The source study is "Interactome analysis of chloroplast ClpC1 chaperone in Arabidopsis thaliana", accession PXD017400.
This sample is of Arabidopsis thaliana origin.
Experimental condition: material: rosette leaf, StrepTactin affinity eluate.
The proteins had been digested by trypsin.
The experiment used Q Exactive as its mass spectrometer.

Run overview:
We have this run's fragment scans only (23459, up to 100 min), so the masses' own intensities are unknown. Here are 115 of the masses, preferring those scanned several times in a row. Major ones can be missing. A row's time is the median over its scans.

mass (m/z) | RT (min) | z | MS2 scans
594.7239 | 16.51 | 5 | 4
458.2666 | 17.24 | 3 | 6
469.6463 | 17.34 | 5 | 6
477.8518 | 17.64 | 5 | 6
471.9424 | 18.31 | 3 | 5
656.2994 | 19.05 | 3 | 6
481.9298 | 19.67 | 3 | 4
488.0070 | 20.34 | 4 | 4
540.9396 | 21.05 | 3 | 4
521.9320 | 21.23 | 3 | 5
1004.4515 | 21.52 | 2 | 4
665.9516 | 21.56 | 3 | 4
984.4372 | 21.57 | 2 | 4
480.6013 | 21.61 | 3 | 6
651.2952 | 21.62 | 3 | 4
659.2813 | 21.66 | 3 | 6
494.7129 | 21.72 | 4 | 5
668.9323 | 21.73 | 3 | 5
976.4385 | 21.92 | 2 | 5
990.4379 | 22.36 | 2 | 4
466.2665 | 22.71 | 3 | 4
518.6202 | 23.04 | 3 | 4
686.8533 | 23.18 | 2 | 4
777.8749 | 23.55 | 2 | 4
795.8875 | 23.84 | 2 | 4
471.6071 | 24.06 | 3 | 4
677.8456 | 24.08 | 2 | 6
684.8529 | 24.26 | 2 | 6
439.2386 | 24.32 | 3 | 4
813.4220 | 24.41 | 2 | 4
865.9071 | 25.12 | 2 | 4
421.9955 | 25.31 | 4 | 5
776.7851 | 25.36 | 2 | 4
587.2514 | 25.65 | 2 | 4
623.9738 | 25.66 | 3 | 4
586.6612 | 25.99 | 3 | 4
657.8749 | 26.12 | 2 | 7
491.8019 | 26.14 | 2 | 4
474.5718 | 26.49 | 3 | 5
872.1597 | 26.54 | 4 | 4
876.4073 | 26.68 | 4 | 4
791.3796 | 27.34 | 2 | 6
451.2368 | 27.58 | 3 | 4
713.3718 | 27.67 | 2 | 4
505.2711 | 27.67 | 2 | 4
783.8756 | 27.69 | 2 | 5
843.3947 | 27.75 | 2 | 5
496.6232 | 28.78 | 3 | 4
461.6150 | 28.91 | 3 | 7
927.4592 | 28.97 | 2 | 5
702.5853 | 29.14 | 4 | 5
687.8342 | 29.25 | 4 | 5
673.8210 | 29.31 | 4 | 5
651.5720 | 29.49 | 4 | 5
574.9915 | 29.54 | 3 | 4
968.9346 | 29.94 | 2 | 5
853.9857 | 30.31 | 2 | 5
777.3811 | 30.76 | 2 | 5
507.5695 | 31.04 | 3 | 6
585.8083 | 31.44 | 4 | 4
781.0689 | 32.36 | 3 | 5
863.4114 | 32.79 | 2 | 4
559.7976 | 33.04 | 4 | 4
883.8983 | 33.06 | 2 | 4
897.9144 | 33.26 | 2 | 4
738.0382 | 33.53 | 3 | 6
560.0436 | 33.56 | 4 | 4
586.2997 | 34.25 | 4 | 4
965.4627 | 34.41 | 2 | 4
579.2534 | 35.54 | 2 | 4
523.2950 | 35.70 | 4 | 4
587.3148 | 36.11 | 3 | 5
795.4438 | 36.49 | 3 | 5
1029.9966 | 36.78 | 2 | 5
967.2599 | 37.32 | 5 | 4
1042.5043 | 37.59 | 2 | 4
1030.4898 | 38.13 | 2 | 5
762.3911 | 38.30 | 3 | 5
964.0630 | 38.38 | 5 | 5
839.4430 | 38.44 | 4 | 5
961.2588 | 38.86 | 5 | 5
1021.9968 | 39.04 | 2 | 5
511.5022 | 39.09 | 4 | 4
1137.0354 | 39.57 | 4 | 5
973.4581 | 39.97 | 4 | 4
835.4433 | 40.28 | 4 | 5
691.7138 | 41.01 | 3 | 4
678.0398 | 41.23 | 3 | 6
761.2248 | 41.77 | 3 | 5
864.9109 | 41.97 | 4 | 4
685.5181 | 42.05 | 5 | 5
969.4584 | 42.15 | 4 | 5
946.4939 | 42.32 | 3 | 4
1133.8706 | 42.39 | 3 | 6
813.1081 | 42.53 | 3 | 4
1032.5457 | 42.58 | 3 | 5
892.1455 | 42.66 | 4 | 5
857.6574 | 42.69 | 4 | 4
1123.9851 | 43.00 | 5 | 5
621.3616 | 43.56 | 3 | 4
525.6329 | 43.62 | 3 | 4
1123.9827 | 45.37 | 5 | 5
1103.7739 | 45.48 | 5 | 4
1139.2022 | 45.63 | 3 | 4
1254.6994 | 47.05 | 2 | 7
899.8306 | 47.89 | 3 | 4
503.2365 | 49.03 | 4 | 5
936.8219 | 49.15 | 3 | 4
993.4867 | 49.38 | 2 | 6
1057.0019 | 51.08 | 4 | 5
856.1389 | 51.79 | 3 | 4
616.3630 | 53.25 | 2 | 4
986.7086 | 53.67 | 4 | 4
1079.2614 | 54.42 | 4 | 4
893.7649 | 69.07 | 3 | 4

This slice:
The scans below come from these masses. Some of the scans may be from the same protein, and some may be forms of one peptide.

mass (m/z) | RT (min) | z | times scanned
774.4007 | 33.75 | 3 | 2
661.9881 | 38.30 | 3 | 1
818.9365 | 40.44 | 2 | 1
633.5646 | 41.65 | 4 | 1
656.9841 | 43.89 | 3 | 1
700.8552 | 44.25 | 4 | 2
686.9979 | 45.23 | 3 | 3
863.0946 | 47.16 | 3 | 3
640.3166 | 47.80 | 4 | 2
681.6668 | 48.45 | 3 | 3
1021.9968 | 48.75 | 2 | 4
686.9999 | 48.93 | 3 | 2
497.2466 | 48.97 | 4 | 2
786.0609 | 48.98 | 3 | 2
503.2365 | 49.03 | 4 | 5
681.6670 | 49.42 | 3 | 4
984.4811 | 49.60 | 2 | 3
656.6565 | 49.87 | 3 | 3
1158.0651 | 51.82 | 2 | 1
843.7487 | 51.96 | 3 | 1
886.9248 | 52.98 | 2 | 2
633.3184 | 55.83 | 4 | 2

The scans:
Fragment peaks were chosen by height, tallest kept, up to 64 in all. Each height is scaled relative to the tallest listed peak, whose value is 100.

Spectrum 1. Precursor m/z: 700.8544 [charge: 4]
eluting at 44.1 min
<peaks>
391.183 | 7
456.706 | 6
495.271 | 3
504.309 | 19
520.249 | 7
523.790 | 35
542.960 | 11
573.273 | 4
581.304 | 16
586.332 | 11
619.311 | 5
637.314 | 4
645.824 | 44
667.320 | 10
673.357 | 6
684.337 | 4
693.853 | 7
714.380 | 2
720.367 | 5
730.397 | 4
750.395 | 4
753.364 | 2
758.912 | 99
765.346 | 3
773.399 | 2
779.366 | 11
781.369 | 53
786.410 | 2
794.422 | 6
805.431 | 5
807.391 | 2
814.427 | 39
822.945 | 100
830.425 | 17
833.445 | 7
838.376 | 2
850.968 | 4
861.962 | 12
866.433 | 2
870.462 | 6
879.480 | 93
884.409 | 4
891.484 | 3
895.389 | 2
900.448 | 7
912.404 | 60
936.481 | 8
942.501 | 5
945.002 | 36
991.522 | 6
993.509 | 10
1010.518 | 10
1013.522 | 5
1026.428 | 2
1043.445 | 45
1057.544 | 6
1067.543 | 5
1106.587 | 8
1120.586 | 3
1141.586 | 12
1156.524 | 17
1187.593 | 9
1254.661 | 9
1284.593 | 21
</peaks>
Labelled peaks: 619.311 -> y5 | 720.367 -> y6 +T | 833.445 -> y7 +L | 495.271 -> y8^2 +R | 523.790 -> y9^2 +G | 581.304 -> y10^2 +D | 645.824 -> y11^2 +E | 758.912 -> y13^2 +IL | 822.945 -> y14^2 +Q | 879.480 -> y15^2 +L | 945.002 -> y16^2 +M | 1010.518 -> y17^2 +M | 1067.543 -> y18^2 +N | 520.249 -> b5 | 667.320 -> b6 +F | 781.369 -> b7 +N | 391.183 -> b7^2 | 912.404 -> b8 +M | 456.706 -> b8^2 | 1043.445 -> b9 +M | 1156.524 -> b10 +L | 1284.593 -> b11 +Q | 637.314 -> y11-NH3^2 | 693.853 -> y12-NH3^2 | 750.395 -> y13-NH3^2 | 814.427 -> y14-NH3^2 | 870.462 -> y15-H2O^2 | 936.481 -> y16-NH3^2 | 895.389 -> b8-NH3 | 1026.428 -> b9-NH3 | 753.364 -> a7 | 884.409 -> a8
Peptide call: AHPDVFNMMLQILEDGRLTDSK[Carbamidomethyl]GR
How sure: 60%
Other possibilities: AHPDVFNMMLQILEDGRLTD[Carbamidomethyl]SKGR (prob. 15%)
Same sequence; the site is what is uncertain.
Source protein: Chaperone protein ClpC1, chloroplastic (CLPC1, Q9FI56) (or a close relative), if the peptide is right

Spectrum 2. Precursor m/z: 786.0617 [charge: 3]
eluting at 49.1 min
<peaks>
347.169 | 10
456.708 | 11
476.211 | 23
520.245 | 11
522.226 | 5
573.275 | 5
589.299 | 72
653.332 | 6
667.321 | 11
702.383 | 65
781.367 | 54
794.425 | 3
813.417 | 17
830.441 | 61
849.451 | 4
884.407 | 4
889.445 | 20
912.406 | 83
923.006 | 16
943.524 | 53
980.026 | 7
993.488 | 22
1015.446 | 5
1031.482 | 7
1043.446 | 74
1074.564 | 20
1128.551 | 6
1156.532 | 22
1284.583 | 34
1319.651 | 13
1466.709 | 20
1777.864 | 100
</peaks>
Labelled peaks: 347.169 -> y3 +DGR | 476.211 -> y4 +E | 589.299 -> y5 +L | 702.383 -> y6 +I | 830.441 -> y7 +Q | 943.524 -> y8 +L | 1074.564 -> y9 +M | 1319.651 -> y11 +NM | 1466.709 -> y12 +F | 1777.864 -> y15 +PDV | 889.445 -> y15^2 | 993.488 -> y17^2 +AH | 813.417 -> y7-NH3
Peptide call: IEKAHPDVFNMMLQILEDGR
How sure: 90%
Other possibilities: none
Source protein: Chaperone protein ClpC1, chloroplastic (CLPC1, Q9FI56) (or a close relative)

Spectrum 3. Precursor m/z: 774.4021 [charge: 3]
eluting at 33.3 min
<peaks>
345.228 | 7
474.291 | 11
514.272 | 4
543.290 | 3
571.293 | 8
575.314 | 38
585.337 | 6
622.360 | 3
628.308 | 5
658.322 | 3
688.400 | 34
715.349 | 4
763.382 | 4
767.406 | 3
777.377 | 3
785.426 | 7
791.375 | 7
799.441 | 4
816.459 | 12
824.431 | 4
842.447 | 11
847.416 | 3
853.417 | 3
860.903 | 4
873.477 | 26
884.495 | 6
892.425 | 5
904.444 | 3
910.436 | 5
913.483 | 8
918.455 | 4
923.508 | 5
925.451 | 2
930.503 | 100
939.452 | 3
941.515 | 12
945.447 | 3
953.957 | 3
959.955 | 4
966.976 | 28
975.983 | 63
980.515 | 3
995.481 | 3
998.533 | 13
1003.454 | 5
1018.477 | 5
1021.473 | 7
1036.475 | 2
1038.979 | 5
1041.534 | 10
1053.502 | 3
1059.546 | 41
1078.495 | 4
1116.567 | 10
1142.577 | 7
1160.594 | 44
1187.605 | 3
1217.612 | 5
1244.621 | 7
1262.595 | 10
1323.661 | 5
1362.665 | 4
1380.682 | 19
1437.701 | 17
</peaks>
Labelled peaks: no ion series assigned
Peptide call: unidentified

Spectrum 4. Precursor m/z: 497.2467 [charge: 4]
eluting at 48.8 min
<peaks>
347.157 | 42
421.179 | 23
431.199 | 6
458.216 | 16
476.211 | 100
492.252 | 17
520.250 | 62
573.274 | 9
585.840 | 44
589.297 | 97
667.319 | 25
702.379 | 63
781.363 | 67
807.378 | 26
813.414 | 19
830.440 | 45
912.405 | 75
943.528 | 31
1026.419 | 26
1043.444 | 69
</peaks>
Compared with scan 2, this peptide measures about 370.21 Da lighter. Shared peaks include scan 2's y4, y5, y6, y7 and y8.
Labelled peaks: 476.211 -> y4 | 589.297 -> y5 +L | 702.379 -> y6 +I | 830.440 -> y7 +Q | 943.528 -> y8 +L | 421.179 -> b4 | 520.250 -> b5 +V | 667.319 -> b6 +F | 781.363 -> b7 +N | 912.405 -> b8 +M | 1043.444 -> b9 +M | 813.414 -> y7-NH3 | 1026.419 -> b9-NH3
Peptide call: AHPDVFNMMLQILEDGR
How sure: 99%
Other possibilities: none
Source protein: Chaperone protein ClpC1, chloroplastic (CLPC1, Q9FI56) (or a close relative)

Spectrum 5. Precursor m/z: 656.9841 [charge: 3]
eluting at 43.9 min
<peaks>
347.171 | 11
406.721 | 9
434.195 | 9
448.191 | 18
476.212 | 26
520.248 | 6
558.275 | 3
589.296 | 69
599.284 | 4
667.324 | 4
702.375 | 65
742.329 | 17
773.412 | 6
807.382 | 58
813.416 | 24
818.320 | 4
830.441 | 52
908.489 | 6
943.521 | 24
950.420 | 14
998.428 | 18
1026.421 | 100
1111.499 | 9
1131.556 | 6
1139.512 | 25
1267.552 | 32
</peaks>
Compared with scan 4, this peptide measures about 17.03 Da lighter. Recurring here: that scan's b5, b6, y4, y5, y6, y7 and y8. Shifted by that mass: scan 4's b9 to 1026.421.
Labelled peaks: 347.171 -> y3 +DGR | 476.212 -> y4 +E | 589.296 -> y5 +L | 702.375 -> y6 +I | 830.441 -> y7 +Q | 943.521 -> y8 +L | 520.248 -> b5 | 667.324 -> b6 +F | 448.191 -> b8^2 +N[Ammonia-loss]M | 1026.421 -> b9 +M | 1139.512 -> b10 +L | 1267.552 -> b11 +Q | 813.416 -> y7-NH3 | 406.721 -> y7-H2O^2 | 998.428 -> a9
Peptide call: AHPDVFN[Ammonia-loss]MMLQILEDGR
How sure: 70%
Other possibilities: none
Source protein: Chaperone protein ClpC1, chloroplastic (CLPC1, Q9FI56) (or a close relative), if the peptide is right

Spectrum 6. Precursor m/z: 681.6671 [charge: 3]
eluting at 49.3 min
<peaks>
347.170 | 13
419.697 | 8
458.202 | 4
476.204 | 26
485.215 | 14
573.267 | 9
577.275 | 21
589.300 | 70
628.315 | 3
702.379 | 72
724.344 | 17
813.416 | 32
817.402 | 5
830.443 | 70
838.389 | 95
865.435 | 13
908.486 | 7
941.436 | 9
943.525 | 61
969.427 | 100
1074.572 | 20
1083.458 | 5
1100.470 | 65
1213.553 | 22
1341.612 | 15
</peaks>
Labelled peaks: 347.170 -> y3 +DGR | 589.300 -> y5 +LE | 702.379 -> y6 +I | 830.443 -> y7 +Q | 943.525 -> y8 +L | 1074.572 -> y9 +M | 577.275 -> b5 | 724.344 -> b6 +F | 838.389 -> b7 +N | 419.697 -> b7^2 | 969.427 -> b8 +M | 485.215 -> b8^2 | 1100.470 -> b9 +M | 1213.553 -> b10 +L | 1341.612 -> b11 +Q | 458.202 -> y4-H2O | 813.416 -> y7-NH3 | 941.436 -> a8 | 573.267 -> int(PDVFN)
Peptide call: AH[Carbamidomethyl]PDVFNMMLQILEDGR
How sure: 40%
Other possibilities: AHPD[Carbamidomethyl]VFNMMLQILEDGR (prob. 20%); [Carbamidomethyl]-AHPDVFNMMLQILEDGR (prob. 5%)
Same sequence; the site is what is uncertain.
Source protein: Chaperone protein ClpC1, chloroplastic (CLPC1, Q9FI56) (or a close relative), if the peptide is right

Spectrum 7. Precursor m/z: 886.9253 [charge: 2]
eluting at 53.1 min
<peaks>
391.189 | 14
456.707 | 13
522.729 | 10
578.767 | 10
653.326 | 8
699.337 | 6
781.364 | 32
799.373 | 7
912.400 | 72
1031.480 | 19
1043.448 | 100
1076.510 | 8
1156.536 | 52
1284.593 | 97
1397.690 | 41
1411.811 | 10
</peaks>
Against scan 4, this peptide measures about 213.12 Da lighter. Recurring here: that scan's b7, b8 and b9.
Labelled peaks: 781.364 -> b7 | 391.189 -> b7^2 | 912.400 -> b8 +M | 456.707 -> b8^2 | 1043.448 -> b9 +M | 1156.536 -> b10 +L | 578.767 -> b10^2 | 1284.593 -> b11 +Q | 1397.690 -> b12 +I | 699.337 -> b12^2
Peptide call: AHPDVFNMMLQILED
How sure: 90%
Other possibilities: none
Source protein: Chaperone protein ClpC1, chloroplastic (CLPC1, Q9FI56) (or a close relative)

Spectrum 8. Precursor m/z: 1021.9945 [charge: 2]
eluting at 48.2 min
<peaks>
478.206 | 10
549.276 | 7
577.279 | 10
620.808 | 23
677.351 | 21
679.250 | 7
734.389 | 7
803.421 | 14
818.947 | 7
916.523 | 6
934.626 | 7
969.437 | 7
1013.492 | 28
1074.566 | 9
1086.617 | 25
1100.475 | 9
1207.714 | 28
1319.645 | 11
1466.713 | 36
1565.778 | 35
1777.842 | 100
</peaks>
Labelled peaks: 1074.566 -> y9 | 1319.645 -> y11 +NM | 1466.713 -> y12 +F | 1565.778 -> y13 +V | 1777.842 -> y15 +PD | 478.206 -> b4 | 577.279 -> b5 +V | 969.437 -> b8 +FNM | 1100.475 -> b9 +M | 549.276 -> a5 | 1013.492 -> precursor-NH3^2
Peptide call: [Carbamidomethyl]-AHPDVFNMMLQILEDGR
How sure: 25%
Other possibilities: AH[Carbamidomethyl]PDVFNMMLQILEDGR (prob. 15%)
Same sequence; the site is what is uncertain.
Source protein: Chaperone protein ClpC1, chloroplastic (CLPC1, Q9FI56) (or a close relative), if the peptide is right

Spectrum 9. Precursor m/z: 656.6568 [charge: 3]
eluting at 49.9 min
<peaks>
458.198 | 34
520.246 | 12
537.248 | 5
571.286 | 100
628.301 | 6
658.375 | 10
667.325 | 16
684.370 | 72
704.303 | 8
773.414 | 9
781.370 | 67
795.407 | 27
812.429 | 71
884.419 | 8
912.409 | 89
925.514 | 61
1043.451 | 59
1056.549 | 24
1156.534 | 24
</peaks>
Relative to scan 4, this peptide measures about 18.01 Da lighter. Shared peaks include scan 4's b5, b6, b7, b8 and b9. Shifted by that mass: that scan's y4 to 458.198, y5 to 571.286, y6 to 684.370, y7 to 812.429, y8 to 925.514.
Labelled peaks: 458.198 -> y4 | 571.286 -> y5 +L | 684.370 -> y6 +I | 812.429 -> y7 +Q | 925.514 -> y8 +L | 1056.549 -> y9 +M | 520.246 -> b5 | 667.325 -> b6 +F | 781.370 -> b7 +N | 912.409 -> b8 +M | 1043.451 -> b9 +M | 1156.534 -> b10 +L | 795.407 -> y7-NH3
Peptide call: AHPDVFNMMLQILED[Dehydrated]GR
How sure: 65%
Other possibilities: AHPDVFNMMLQILE[Dehydrated]DGR (prob. 25%)
Same sequence; the site is what is uncertain.
Source protein: Chaperone protein ClpC1, chloroplastic (CLPC1, Q9FI56) (or a close relative)

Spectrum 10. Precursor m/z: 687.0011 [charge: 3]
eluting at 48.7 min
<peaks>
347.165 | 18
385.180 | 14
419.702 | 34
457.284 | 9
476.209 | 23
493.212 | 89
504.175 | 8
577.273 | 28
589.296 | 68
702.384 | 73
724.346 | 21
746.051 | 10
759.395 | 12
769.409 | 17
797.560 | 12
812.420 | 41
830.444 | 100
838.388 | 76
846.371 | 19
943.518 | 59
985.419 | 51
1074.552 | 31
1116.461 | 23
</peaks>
Labelled peaks: 347.165 -> y3 +DGR | 476.209 -> y4 +E | 589.296 -> y5 +L | 702.384 -> y6 +I | 830.444 -> y7 +Q | 943.518 -> y8 +L | 1074.552 -> y9 +M | 577.273 -> b5 | 724.346 -> b6 +F | 838.388 -> b7 +N | 419.702 -> b7^2 | 985.419 -> b8 +M[Oxidation] | 493.212 -> b8^2 | 1116.461 -> b9 +M | 812.420 -> y7-H2O
Peptide call: AH[Carbamidomethyl]PDVFNM[Oxidation]MLQILEDGR
How sure: 35%
Other possibilities: AHPD[Carbamidomethyl]VFNM[Oxidation]MLQILEDGR (prob. 20%); [Carbamidomethyl]-AHPDVFNM[Oxidation]MLQILEDGR (prob. 15%)
Same sequence; the site is what is uncertain.
Source protein: Chaperone protein ClpC1, chloroplastic (CLPC1, Q9FI56) (or a close relative), if the peptide is right

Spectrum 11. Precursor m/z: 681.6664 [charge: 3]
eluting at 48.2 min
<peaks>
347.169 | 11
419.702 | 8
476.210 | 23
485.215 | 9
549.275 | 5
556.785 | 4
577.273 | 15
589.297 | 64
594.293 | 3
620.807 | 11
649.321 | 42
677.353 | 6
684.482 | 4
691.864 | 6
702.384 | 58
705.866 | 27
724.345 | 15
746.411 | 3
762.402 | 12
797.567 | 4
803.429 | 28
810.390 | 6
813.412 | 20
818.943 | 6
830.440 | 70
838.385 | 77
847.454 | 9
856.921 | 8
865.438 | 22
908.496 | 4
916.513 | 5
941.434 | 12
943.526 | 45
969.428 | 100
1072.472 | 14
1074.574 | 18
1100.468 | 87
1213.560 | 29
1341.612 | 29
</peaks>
Labelled peaks: 347.169 -> y3 +DGR | 476.210 -> y4 +E | 589.297 -> y5 +L | 702.384 -> y6 +I | 830.440 -> y7 +Q | 943.526 -> y8 +L | 1074.574 -> y9 +M | 577.273 -> b5 | 724.345 -> b6 +F | 838.385 -> b7 +N | 419.702 -> b7^2 | 969.428 -> b8 +M | 485.215 -> b8^2 | 1100.468 -> b9 +M | 1213.560 -> b10 +L | 1341.612 -> b11 +Q | 813.412 -> y7-NH3 | 594.293 -> y10-H2O^2 | 810.390 -> a7 | 941.434 -> a8 | 1072.472 -> a9
Peptide call: AH[Carbamidomethyl]PDVFNMMLQILEDGR
How sure: 40%
Other possibilities: AHPD[Carbamidomethyl]VFNMMLQILEDGR (prob. 20%); [Carbamidomethyl]-AHPDVFNMMLQILEDGR (prob. 10%)
Same sequence; the site is what is uncertain.
Source protein: Chaperone protein ClpC1, chloroplastic (CLPC1, Q9FI56) (or a close relative), if the peptide is right

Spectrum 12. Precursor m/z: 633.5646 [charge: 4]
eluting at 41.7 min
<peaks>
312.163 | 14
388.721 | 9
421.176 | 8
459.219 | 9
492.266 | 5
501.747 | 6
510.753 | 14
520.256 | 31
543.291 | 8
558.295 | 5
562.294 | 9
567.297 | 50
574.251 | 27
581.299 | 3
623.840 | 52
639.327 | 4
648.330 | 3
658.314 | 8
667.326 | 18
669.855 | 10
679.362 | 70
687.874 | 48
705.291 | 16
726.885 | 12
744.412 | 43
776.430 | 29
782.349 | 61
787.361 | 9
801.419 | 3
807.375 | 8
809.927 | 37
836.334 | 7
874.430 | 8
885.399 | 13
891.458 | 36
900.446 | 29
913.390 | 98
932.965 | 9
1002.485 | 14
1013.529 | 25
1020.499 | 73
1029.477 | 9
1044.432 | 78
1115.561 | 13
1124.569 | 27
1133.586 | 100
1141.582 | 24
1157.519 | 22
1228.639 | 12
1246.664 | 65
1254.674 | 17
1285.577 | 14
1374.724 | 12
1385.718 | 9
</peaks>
Labelled peaks: 776.430 -> y7 | 388.721 -> y7^2 | 891.458 -> y8 +D | 1020.499 -> y9 +E | 510.753 -> y9^2 | 1133.586 -> y10 +L | 567.297 -> y10^2 | 1246.664 -> y11 +I | 623.840 -> y11^2 | 1374.724 -> y12 +Q | 687.874 -> y12^2 | 744.412 -> y13^2 +L | 809.927 -> y14^2 +M | 932.965 -> y16^2 +N[Deamidated]M | 520.256 -> b5 | 667.326 -> b6 +F | 782.349 -> b7 +N[Deamidated] | 913.390 -> b8 +M | 1044.432 -> b9 +M | 1157.519 -> b10 +L | 1285.577 -> b11 +Q | 874.430 -> y8-NH3 | 1002.485 -> y9-H2O | 501.747 -> y9-H2O^2 | 1115.561 -> y10-H2O | 558.295 -> y10-H2O^2 | 679.362 -> y12-NH3^2 | 801.419 -> y14-NH3^2 | 639.327 -> a6 | 885.399 -> a8 | 574.251 -> int(PDVFN[Deamidated]) | 705.291 -> int(PDVFN[Deamidated]M)
Peptide call: AHPDVFN[Deamidated]MMLQILEDGRLTDSK
How sure: 99%
Other possibilities: none
Source protein: Chaperone protein ClpC1, chloroplastic (CLPC1, Q9FI56) (or a close relative)

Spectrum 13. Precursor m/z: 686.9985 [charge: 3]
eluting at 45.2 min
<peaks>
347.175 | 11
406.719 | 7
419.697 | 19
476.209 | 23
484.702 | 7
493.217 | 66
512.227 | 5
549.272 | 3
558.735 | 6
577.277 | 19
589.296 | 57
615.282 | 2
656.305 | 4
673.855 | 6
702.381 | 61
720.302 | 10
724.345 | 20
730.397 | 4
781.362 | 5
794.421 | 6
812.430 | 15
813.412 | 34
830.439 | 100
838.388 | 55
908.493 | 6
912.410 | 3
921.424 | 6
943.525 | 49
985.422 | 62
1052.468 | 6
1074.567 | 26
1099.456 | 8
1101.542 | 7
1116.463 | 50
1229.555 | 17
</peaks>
Labelled peaks: 476.209 -> y4 | 589.296 -> y5 +L | 702.381 -> y6 +I | 830.439 -> y7 +Q | 943.525 -> y8 +L | 1074.567 -> y9 +M | 577.277 -> b5 | 724.345 -> b6 +F | 838.388 -> b7 +N | 419.697 -> b7^2 | 985.422 -> b8 +M[Oxidation] | 493.217 -> b8^2 | 1116.463 -> b9 +M | 558.735 -> b9^2 | 1229.555 -> b10 +L | 615.282 -> b10^2 | 812.430 -> y7-H2O | 813.412 -> y7-NH3 | 406.719 -> y7-H2O^2 | 921.424 -> b8-CH4SO | 484.702 -> b8-NH3^2 | 1052.468 -> b9-CH4SO | 720.302 -> int(PDVFNM[Oxidation])
Peptide call: AH[Carbamidomethyl]PDVFNM[Oxidation]MLQILEDGR
How sure: 40%
Other possibilities: AHPD[Carbamidomethyl]VFNM[Oxidation]MLQILEDGR (prob. 20%); [Carbamidomethyl]-AHPDVFNM[Oxidation]MLQILEDGR (prob. 10%)
Same sequence; the site is what is uncertain.
Source protein: Chaperone protein ClpC1, chloroplastic (CLPC1, Q9FI56) (or a close relative), if the peptide is right

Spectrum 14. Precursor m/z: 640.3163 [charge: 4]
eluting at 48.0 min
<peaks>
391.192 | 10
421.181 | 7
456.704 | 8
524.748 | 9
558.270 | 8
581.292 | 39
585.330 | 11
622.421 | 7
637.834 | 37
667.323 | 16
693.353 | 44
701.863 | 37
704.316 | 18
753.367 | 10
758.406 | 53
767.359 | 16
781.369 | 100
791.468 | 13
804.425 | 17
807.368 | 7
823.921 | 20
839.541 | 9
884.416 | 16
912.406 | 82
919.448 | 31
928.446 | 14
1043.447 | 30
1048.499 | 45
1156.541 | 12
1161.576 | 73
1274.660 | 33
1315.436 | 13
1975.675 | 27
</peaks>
Labelled peaks: 804.425 -> y7 | 919.448 -> y8 +D | 1048.499 -> y9 +E | 524.748 -> y9^2 | 1161.576 -> y10 +L | 581.292 -> y10^2 | 1274.660 -> y11 +I | 637.834 -> y11^2 | 701.863 -> y12^2 +Q | 758.406 -> y13^2 +L | 823.921 -> y14^2 +M | 421.181 -> b4 | 667.323 -> b6 +VF | 781.369 -> b7 +N | 391.192 -> b7^2 | 912.406 -> b8 +M | 456.704 -> b8^2 | 1043.447 -> b9 +M | 1156.541 -> b10 +L | 693.353 -> y12-NH3^2 | 753.367 -> a7 | 884.416 -> a8
Peptide call: AHPDVFNMMLQILEDGRLTDS[Formyl]K
How sure: 50%
Other possibilities: AHPDVFNMMLQILEDGRLT[Formyl]DSK (prob. 40%)
Same sequence; the site is what is uncertain.
Source protein: Chaperone protein ClpC1, chloroplastic (CLPC1, Q9FI56) (or a close relative)

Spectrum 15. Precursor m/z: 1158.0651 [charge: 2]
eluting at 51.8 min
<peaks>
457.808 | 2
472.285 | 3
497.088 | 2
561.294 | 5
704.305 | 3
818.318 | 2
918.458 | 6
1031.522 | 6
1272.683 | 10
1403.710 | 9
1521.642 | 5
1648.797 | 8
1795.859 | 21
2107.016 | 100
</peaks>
Against scan 4, this peptide measures about 329.16 Da heavier. Shifted by that mass: that scan's y5 to 918.458 (y8 here), y6 to 1031.522 (y9 here), y8 to 1272.683 (y11 here).
Labelled peaks: 561.294 -> y5 | 918.458 -> y8 +LED | 1031.522 -> y9 +I | 1272.683 -> y11 +LQ | 1403.710 -> y12 +M | 1648.797 -> y14 +NM | 1795.859 -> y15 +F | 2107.016 -> y18 +PDV | 704.305 -> int(PDVFNM)
Peptide call: AHPDVFNMMLQILEDGRLTD
How sure: 90%
Other possibilities: none
Source protein: Chaperone protein ClpC1, chloroplastic (CLPC1, Q9FI56) (or a close relative)

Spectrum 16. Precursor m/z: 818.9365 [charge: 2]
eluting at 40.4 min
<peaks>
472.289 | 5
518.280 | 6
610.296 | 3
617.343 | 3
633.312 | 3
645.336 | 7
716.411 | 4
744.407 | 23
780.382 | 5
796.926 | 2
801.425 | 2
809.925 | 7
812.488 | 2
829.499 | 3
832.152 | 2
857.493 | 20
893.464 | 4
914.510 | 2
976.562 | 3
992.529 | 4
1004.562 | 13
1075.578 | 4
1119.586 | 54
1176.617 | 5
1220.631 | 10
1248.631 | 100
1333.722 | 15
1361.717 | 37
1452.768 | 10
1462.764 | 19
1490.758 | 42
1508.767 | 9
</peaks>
Labelled peaks: 518.280 -> y4 | 633.312 -> y5 +D | 780.382 -> y6 +F | 893.464 -> y7 +L | 992.529 -> y8 +V | 645.336 -> b5 | 744.407 -> b6 +V | 857.493 -> b7 +L | 1004.562 -> b8 +F | 1119.586 -> b9 +D | 1248.631 -> b10 +E | 1361.717 -> b11 +I | 1490.758 -> b12 +E | 1462.764 -> y12-H2O | 617.343 -> a5 | 716.411 -> a6 | 829.499 -> a7 | 976.562 -> a8 | 1220.631 -> a10 | 1333.722 -> a11 | 809.925 -> precursor-H2O^2
Peptide call: RPYT[Formyl]VVLFDEIEK
How sure: 50%
Other possibilities: [Formyl]-RPYTVVLFDEIEK (prob. 35%)
Same sequence; the site is what is uncertain.
Source protein: Chaperone protein ClpC1, chloroplastic (CLPC1, Q9FI56), if the peptide is right

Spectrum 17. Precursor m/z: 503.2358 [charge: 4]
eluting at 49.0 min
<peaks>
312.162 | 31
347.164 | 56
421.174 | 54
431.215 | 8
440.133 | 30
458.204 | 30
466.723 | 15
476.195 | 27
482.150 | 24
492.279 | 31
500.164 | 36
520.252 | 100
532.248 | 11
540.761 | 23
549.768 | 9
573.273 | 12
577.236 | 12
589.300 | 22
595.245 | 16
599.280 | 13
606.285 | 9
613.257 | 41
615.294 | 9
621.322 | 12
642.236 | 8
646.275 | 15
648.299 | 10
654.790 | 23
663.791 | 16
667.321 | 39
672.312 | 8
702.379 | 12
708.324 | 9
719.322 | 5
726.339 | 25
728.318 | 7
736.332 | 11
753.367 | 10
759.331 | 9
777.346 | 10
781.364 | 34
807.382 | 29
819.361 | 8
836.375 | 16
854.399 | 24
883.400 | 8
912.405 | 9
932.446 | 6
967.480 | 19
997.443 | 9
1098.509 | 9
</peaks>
Against scan 4, the neutral mass is about 23.96 Da heavier. Recurring here: that scan's b5, b6, b7 and b8. Moved by the same mass: that scan's y4 to 500.164, y5 to 613.257, y6 to 726.339, y7 to 854.399, y8 to 967.480.
Labelled peaks: 347.164 -> y3 +DGR | 500.164 -> y4 +E[Cation:Al] | 613.257 -> y5 +L | 726.339 -> y6 +I | 854.399 -> y7 +Q | 967.480 -> y8 +L | 1098.509 -> y9 +M | 549.768 -> y9^2 | 615.294 -> y10^2 +M | 672.312 -> y11^2 +N | 520.252 -> b5 | 667.321 -> b6 +F | 781.364 -> b7 +N | 912.405 -> b8 +M | 482.150 -> y4-H2O | 595.245 -> y5-H2O | 708.324 -> y6-H2O | 836.375 -> y7-H2O | 540.761 -> y9-H2O^2 | 606.285 -> y10-H2O^2 | 663.791 -> y11-NH3^2 | 753.367 -> a7
Peptide call: AHPDVFNMMLQILEDGR and an aluminium ion in place of three protons (+23.958 Da), position not fixed by the fragments
How sure: 90%
Other possibilities: none
Source protein: Chaperone protein ClpC1, chloroplastic (CLPC1, Q9FI56) (or a close relative)

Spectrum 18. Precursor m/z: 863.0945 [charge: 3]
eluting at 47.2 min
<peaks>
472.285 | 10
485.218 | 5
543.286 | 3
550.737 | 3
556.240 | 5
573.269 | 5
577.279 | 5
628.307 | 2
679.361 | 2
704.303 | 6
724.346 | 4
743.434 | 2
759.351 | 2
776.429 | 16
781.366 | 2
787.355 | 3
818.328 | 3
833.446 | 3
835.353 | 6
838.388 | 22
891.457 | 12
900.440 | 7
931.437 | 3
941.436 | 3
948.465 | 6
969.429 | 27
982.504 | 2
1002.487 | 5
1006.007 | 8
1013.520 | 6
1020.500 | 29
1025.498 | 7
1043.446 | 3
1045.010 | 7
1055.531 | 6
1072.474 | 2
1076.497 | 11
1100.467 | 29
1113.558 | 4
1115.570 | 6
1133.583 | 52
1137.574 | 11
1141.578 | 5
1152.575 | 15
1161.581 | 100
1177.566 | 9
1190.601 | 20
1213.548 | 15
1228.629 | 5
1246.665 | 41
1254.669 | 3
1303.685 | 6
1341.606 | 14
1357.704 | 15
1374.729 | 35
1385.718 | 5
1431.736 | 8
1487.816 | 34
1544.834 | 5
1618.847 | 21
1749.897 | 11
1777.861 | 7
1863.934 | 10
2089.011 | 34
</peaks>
Relative to scan 12, the neutral mass is about 56.03 Da heavier. Shared peaks include scan 12's y7, y8, y9, y10, y11 and y12. Moved by the same mass: that scan's b7 to 838.388, b8 to 969.429, b9 to 1100.467, b10 to 1213.548, b11 to 1341.606.
Labelled peaks: 776.429 -> y7 | 891.457 -> y8 +D | 1020.500 -> y9 +E | 1133.583 -> y10 +L | 1246.665 -> y11 +I | 1374.729 -> y12 +Q | 1487.816 -> y13 +L | 1618.847 -> y14 +M | 1749.897 -> y15 +M | 1863.934 -> y16 +N | 1006.007 -> y17^2 +F | 1055.531 -> y18^2 +V | 1161.581 -> y20^2 +PD | 577.279 -> b5 | 724.346 -> b6 +F | 838.388 -> b7 +N | 969.429 -> b8 +M | 485.218 -> b8^2 | 1100.467 -> b9 +M | 550.737 -> b9^2 | 1213.548 -> b10 +L | 1341.606 -> b11 +Q | 1177.566 -> b20^2 | 1002.487 -> y9-H2O | 1115.570 -> y10-H2O | 1357.704 -> y12-NH3 | 679.361 -> y12-NH3^2 | 1152.575 -> y20-H2O^2 | 941.436 -> a8 | 1072.474 -> a9 | 573.269 -> int(PDVFN)
Peptide call: AH[Carbamidomethyl]PDVFNMMLQILEDGRLTDSK
How sure: 55%
Other possibilities: [Carbamidomethyl]-AHPDVFNMMLQILEDGRLTDSK (prob. 15%)
Same sequence; the site is what is uncertain.
Source protein: Chaperone protein ClpC1, chloroplastic (CLPC1, Q9FI56) (or a close relative), if the peptide is right

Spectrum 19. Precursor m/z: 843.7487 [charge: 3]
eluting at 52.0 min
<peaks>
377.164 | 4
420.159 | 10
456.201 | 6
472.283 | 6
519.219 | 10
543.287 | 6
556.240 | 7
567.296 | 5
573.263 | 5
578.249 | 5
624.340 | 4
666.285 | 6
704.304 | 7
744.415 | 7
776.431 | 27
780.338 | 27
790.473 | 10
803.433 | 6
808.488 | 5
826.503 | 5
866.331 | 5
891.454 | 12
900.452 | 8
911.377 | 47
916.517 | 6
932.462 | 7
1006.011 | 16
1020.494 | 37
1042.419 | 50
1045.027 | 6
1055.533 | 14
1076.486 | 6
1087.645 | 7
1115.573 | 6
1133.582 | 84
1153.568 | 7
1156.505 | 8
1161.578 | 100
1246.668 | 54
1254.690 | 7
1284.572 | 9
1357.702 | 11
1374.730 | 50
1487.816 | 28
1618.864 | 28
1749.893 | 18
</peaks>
Labelled peaks: 776.431 -> y7 | 891.454 -> y8 +D | 1020.494 -> y9 +E | 1133.582 -> y10 +L | 567.296 -> y10^2 | 1246.668 -> y11 +I | 1374.730 -> y12 +Q | 1487.816 -> y13 +L | 744.415 -> y13^2 | 1618.864 -> y14 +M | 1749.893 -> y15 +M | 780.338 -> b7 | 911.377 -> b8 +M | 1042.419 -> b9 +M | 578.249 -> b10^2 +L | 1115.573 -> y10-H2O | 1357.702 -> y12-NH3 | 556.240 -> int(PDVFN[Ammonia-loss])
Peptide call: AH[Oxidation]PDVFN[Ammonia-loss]MMLQILEDGRLTDSK
How sure: 25%
Other possibilities: AHP[Oxidation]DVFN[Ammonia-loss]MMLQILEDGRLTDSK (prob. 10%); AHPDVFN[Ammonia-loss]M[Oxidation]MLQILEDGRLTDSK (prob. 5%)
Same sequence; the site is what is uncertain.
Source protein: Chaperone protein ClpC1, chloroplastic (CLPC1, Q9FI56) (or a close relative), if the peptide is right

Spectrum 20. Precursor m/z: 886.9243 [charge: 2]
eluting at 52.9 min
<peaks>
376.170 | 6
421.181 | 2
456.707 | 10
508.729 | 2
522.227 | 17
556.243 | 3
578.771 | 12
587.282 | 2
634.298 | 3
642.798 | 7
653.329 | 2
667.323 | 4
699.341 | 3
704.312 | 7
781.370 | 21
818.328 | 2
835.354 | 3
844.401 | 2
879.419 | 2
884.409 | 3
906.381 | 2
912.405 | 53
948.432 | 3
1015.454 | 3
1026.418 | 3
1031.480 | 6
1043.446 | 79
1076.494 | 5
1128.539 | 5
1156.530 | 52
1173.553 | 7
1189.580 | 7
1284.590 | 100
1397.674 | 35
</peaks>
Same precursor as scan 7 and at about the same time. Recurring here: that scan's b8, b8^2, b9, b10, b10^2, b11, b12 and b12^2.
Labelled peaks: 376.170 -> y3 +LED | 421.181 -> b4 | 667.323 -> b6 +VF | 781.370 -> b7 +N | 912.405 -> b8 +M | 456.707 -> b8^2 | 1043.446 -> b9 +M | 522.227 -> b9^2 | 1156.530 -> b10 +L | 578.771 -> b10^2 | 1284.590 -> b11 +Q | 642.798 -> b11^2 | 1397.674 -> b12 +I | 699.341 -> b12^2 | 1026.418 -> b9-NH3 | 884.409 -> a8 | 1015.454 -> a9 | 1128.539 -> a10 | 704.312 -> int(PDVFNM)
Peptide call: AHPDVFNMMLQILED
How sure: 99%
Other possibilities: none
Source protein: Chaperone protein ClpC1, chloroplastic (CLPC1, Q9FI56) (or a close relative)

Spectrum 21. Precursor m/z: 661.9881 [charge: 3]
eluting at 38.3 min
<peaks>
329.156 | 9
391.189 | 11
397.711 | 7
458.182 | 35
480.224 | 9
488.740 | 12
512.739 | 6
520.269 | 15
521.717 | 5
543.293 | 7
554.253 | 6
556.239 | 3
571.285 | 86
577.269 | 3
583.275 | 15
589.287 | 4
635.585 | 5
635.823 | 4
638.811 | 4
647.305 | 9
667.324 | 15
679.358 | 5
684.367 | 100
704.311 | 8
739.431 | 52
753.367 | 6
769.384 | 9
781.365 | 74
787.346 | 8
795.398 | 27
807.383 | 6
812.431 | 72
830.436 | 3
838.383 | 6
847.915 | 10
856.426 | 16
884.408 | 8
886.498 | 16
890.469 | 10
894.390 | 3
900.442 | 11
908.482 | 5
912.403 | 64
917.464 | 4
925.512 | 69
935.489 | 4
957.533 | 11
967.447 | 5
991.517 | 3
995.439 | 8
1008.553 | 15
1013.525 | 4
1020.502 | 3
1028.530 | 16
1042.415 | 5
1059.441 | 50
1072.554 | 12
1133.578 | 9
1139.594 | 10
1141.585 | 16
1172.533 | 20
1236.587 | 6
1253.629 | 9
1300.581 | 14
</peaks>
Relative to scan 4, the neutral mass is about 2.02 Da lighter. Shared peaks include that scan's b6, b7 and b8.
Labelled peaks: 329.156 -> y3 +D[Dehydrated]GR | 571.285 -> y5 +LE | 684.367 -> y6 +I | 812.431 -> y7 +Q | 925.512 -> y8 +L | 1072.554 -> y9 +M[Oxidation] | 667.324 -> b6 | 781.365 -> b7 +N | 391.189 -> b7^2 | 912.403 -> b8 +M | 1059.441 -> b9 +M[Oxidation] | 1172.533 -> b10 +L | 1300.581 -> b11 +Q | 554.253 -> y5-NH3 | 795.398 -> y7-NH3 | 397.711 -> y7-H2O^2 | 908.482 -> y8-NH3 | 1008.553 -> y9-CH4SO | 1139.594 -> y10-CH4SO | 1253.629 -> y11-CH4SO | 894.390 -> b8-H2O | 995.439 -> b9-CH4SO | 1042.415 -> b9-NH3 | 521.717 -> b9-NH3^2 | 1236.587 -> b11-CH4SO | 753.367 -> a7 | 884.408 -> a8 | 704.311 -> int(PDVFNM)
Peptide call: AHPDVFNMM[Oxidation]LQILED[Dehydrated]GR
How sure: 80%
Other possibilities: none
Source protein: Chaperone protein ClpC1, chloroplastic (CLPC1, Q9FI56) (or a close relative), if the peptide is right

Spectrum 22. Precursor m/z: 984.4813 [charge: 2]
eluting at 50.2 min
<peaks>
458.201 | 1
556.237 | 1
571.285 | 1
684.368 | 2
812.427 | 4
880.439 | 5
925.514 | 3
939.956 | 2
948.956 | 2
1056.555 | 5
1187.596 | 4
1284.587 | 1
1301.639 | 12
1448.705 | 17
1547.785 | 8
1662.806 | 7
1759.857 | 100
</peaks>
Against scan 4, this peptide measures about 18.01 Da lighter. Moved by the same mass: scan 4's y4 to 458.201, y5 to 571.285, y6 to 684.368, y7 to 812.427, y8 to 925.514.
Labelled peaks: 458.201 -> y4 | 571.285 -> y5 +L | 684.368 -> y6 +I | 812.427 -> y7 +Q | 925.514 -> y8 +L | 1056.555 -> y9 +M | 1187.596 -> y10 +M | 1301.639 -> y11 +N | 1448.705 -> y12 +F | 1547.785 -> y13 +V | 1662.806 -> y14 +D | 1759.857 -> y15 +P | 880.439 -> y15^2 | 948.956 -> y16^2 +H | 1284.587 -> b11 | 939.956 -> y16-H2O^2
Peptide call: AHPDVFNMMLQILED[Dehydrated]GR
How sure: 65%
Other possibilities: AHPDVFNMMLQILE[Dehydrated]DGR (prob. 25%)
Same sequence; the site is what is uncertain.
Source protein: Chaperone protein ClpC1, chloroplastic (CLPC1, Q9FI56) (or a close relative)

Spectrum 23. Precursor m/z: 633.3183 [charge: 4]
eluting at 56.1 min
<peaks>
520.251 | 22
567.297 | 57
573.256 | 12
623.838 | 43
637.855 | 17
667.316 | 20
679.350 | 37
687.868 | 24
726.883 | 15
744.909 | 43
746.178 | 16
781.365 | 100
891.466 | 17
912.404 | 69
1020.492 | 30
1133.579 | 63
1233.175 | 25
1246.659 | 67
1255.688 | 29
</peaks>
Relative to scan 12, the neutral mass is about 0.99 Da lighter. Shared peaks include scan 12's b6, y8, y9, y10, y10^2, y11, y11^2 and y12^2. Shifted by that mass: that scan's b7 to 781.365, b8 to 912.404.
Labelled peaks: 891.466 -> y8 | 1020.492 -> y9 +E | 1133.579 -> y10 +L | 567.297 -> y10^2 | 1246.659 -> y11 +I | 623.838 -> y11^2 | 687.868 -> y12^2 +Q | 520.251 -> b5 | 667.316 -> b6 +F | 781.365 -> b7 +N | 912.404 -> b8 +M | 679.350 -> y12-NH3^2
Peptide call: AHPDVFNMMLQILEDGRLTDSK
How sure: 90%
Other possibilities: none
Source protein: Chaperone protein ClpC1, chloroplastic (CLPC1, Q9FI56) (or a close relative)

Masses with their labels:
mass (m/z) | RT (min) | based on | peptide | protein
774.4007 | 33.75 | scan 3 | unassigned | -
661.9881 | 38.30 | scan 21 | AHPDVFNMM[Oxidation]LQILED[Dehydrated]GR (uncertain) | CLPC1 (or a close relative), if the peptide is right
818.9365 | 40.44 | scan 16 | RPYT[Formyl]VVLFDEIEK (only a guess) | CLPC1, if the peptide is right
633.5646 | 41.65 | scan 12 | AHPDVFN[Deamidated]MMLQILEDGRLTDSK | CLPC1 (or a close relative)
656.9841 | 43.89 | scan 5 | AHPDVFN[Ammonia-loss]MMLQILEDGR (uncertain) | CLPC1 (or a close relative), if the peptide is right
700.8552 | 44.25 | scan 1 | AHPDVFNMMLQILEDGRLTDSK[Carbamidomethyl]GR (uncertain) | CLPC1 (or a close relative), if the peptide is right
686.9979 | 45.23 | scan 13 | AH[Carbamidomethyl]PDVFNM[Oxidation]MLQILEDGR (only a guess) | CLPC1 (or a close relative), if the peptide is right
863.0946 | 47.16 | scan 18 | AH[Carbamidomethyl]PDVFNMMLQILEDGRLTDSK (uncertain) | CLPC1 (or a close relative), if the peptide is right
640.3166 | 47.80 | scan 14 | AHPDVFNMMLQILEDGRLTDS[Formyl]K (site uncertain) | CLPC1 (or a close relative)
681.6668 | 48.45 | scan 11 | AH[Carbamidomethyl]PDVFNMMLQILEDGR (only a guess) | CLPC1 (or a close relative), if the peptide is right
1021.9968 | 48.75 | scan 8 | [Carbamidomethyl]-AHPDVFNMMLQILEDGR (only a guess) | CLPC1 (or a close relative), if the peptide is right
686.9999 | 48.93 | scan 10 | AH[Carbamidomethyl]PDVFNM[Oxidation]MLQILEDGR (only a guess) | CLPC1 (or a close relative), if the peptide is right
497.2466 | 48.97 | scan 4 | AHPDVFNMMLQILEDGR | CLPC1 (or a close relative)
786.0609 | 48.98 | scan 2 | IEKAHPDVFNMMLQILEDGR | CLPC1 (or a close relative)
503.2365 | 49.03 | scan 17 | AHPDVFNMMLQILEDGR + an aluminium ion in place of three protons (+23.958 Da) (site open) | CLPC1 (or a close relative)
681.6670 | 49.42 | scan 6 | AH[Carbamidomethyl]PDVFNMMLQILEDGR (only a guess) | CLPC1 (or a close relative), if the peptide is right
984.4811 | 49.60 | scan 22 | AHPDVFNMMLQILED[Dehydrated]GR (site uncertain) | CLPC1 (or a close relative)
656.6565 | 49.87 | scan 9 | AHPDVFNMMLQILED[Dehydrated]GR (site uncertain) | CLPC1 (or a close relative)
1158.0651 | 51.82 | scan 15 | AHPDVFNMMLQILEDGRLTD | CLPC1 (or a close relative)
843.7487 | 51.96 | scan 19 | AH[Oxidation]PDVFN[Ammonia-loss]MMLQILEDGRLTDSK (only a guess) | CLPC1 (or a close relative), if the peptide is right
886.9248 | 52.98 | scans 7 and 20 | AHPDVFNMMLQILED | CLPC1 (or a close relative)
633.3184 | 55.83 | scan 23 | AHPDVFNMMLQILEDGRLTDSK | CLPC1 (or a close relative)

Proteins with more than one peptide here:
- Scans 2, 4, 7, 9, 12, 14, 15, 17, 20, 22 and 23: 5 peptides of Chaperone protein ClpC1, chloroplastic (CLPC1, Q9FI56). These scans cover residues 719-743 of its 929 residues. Each could also come from a close relative. Scans 1, 5, 6, 8, 10, 11, 13, 16, 18, 19 and 21 may belong here too.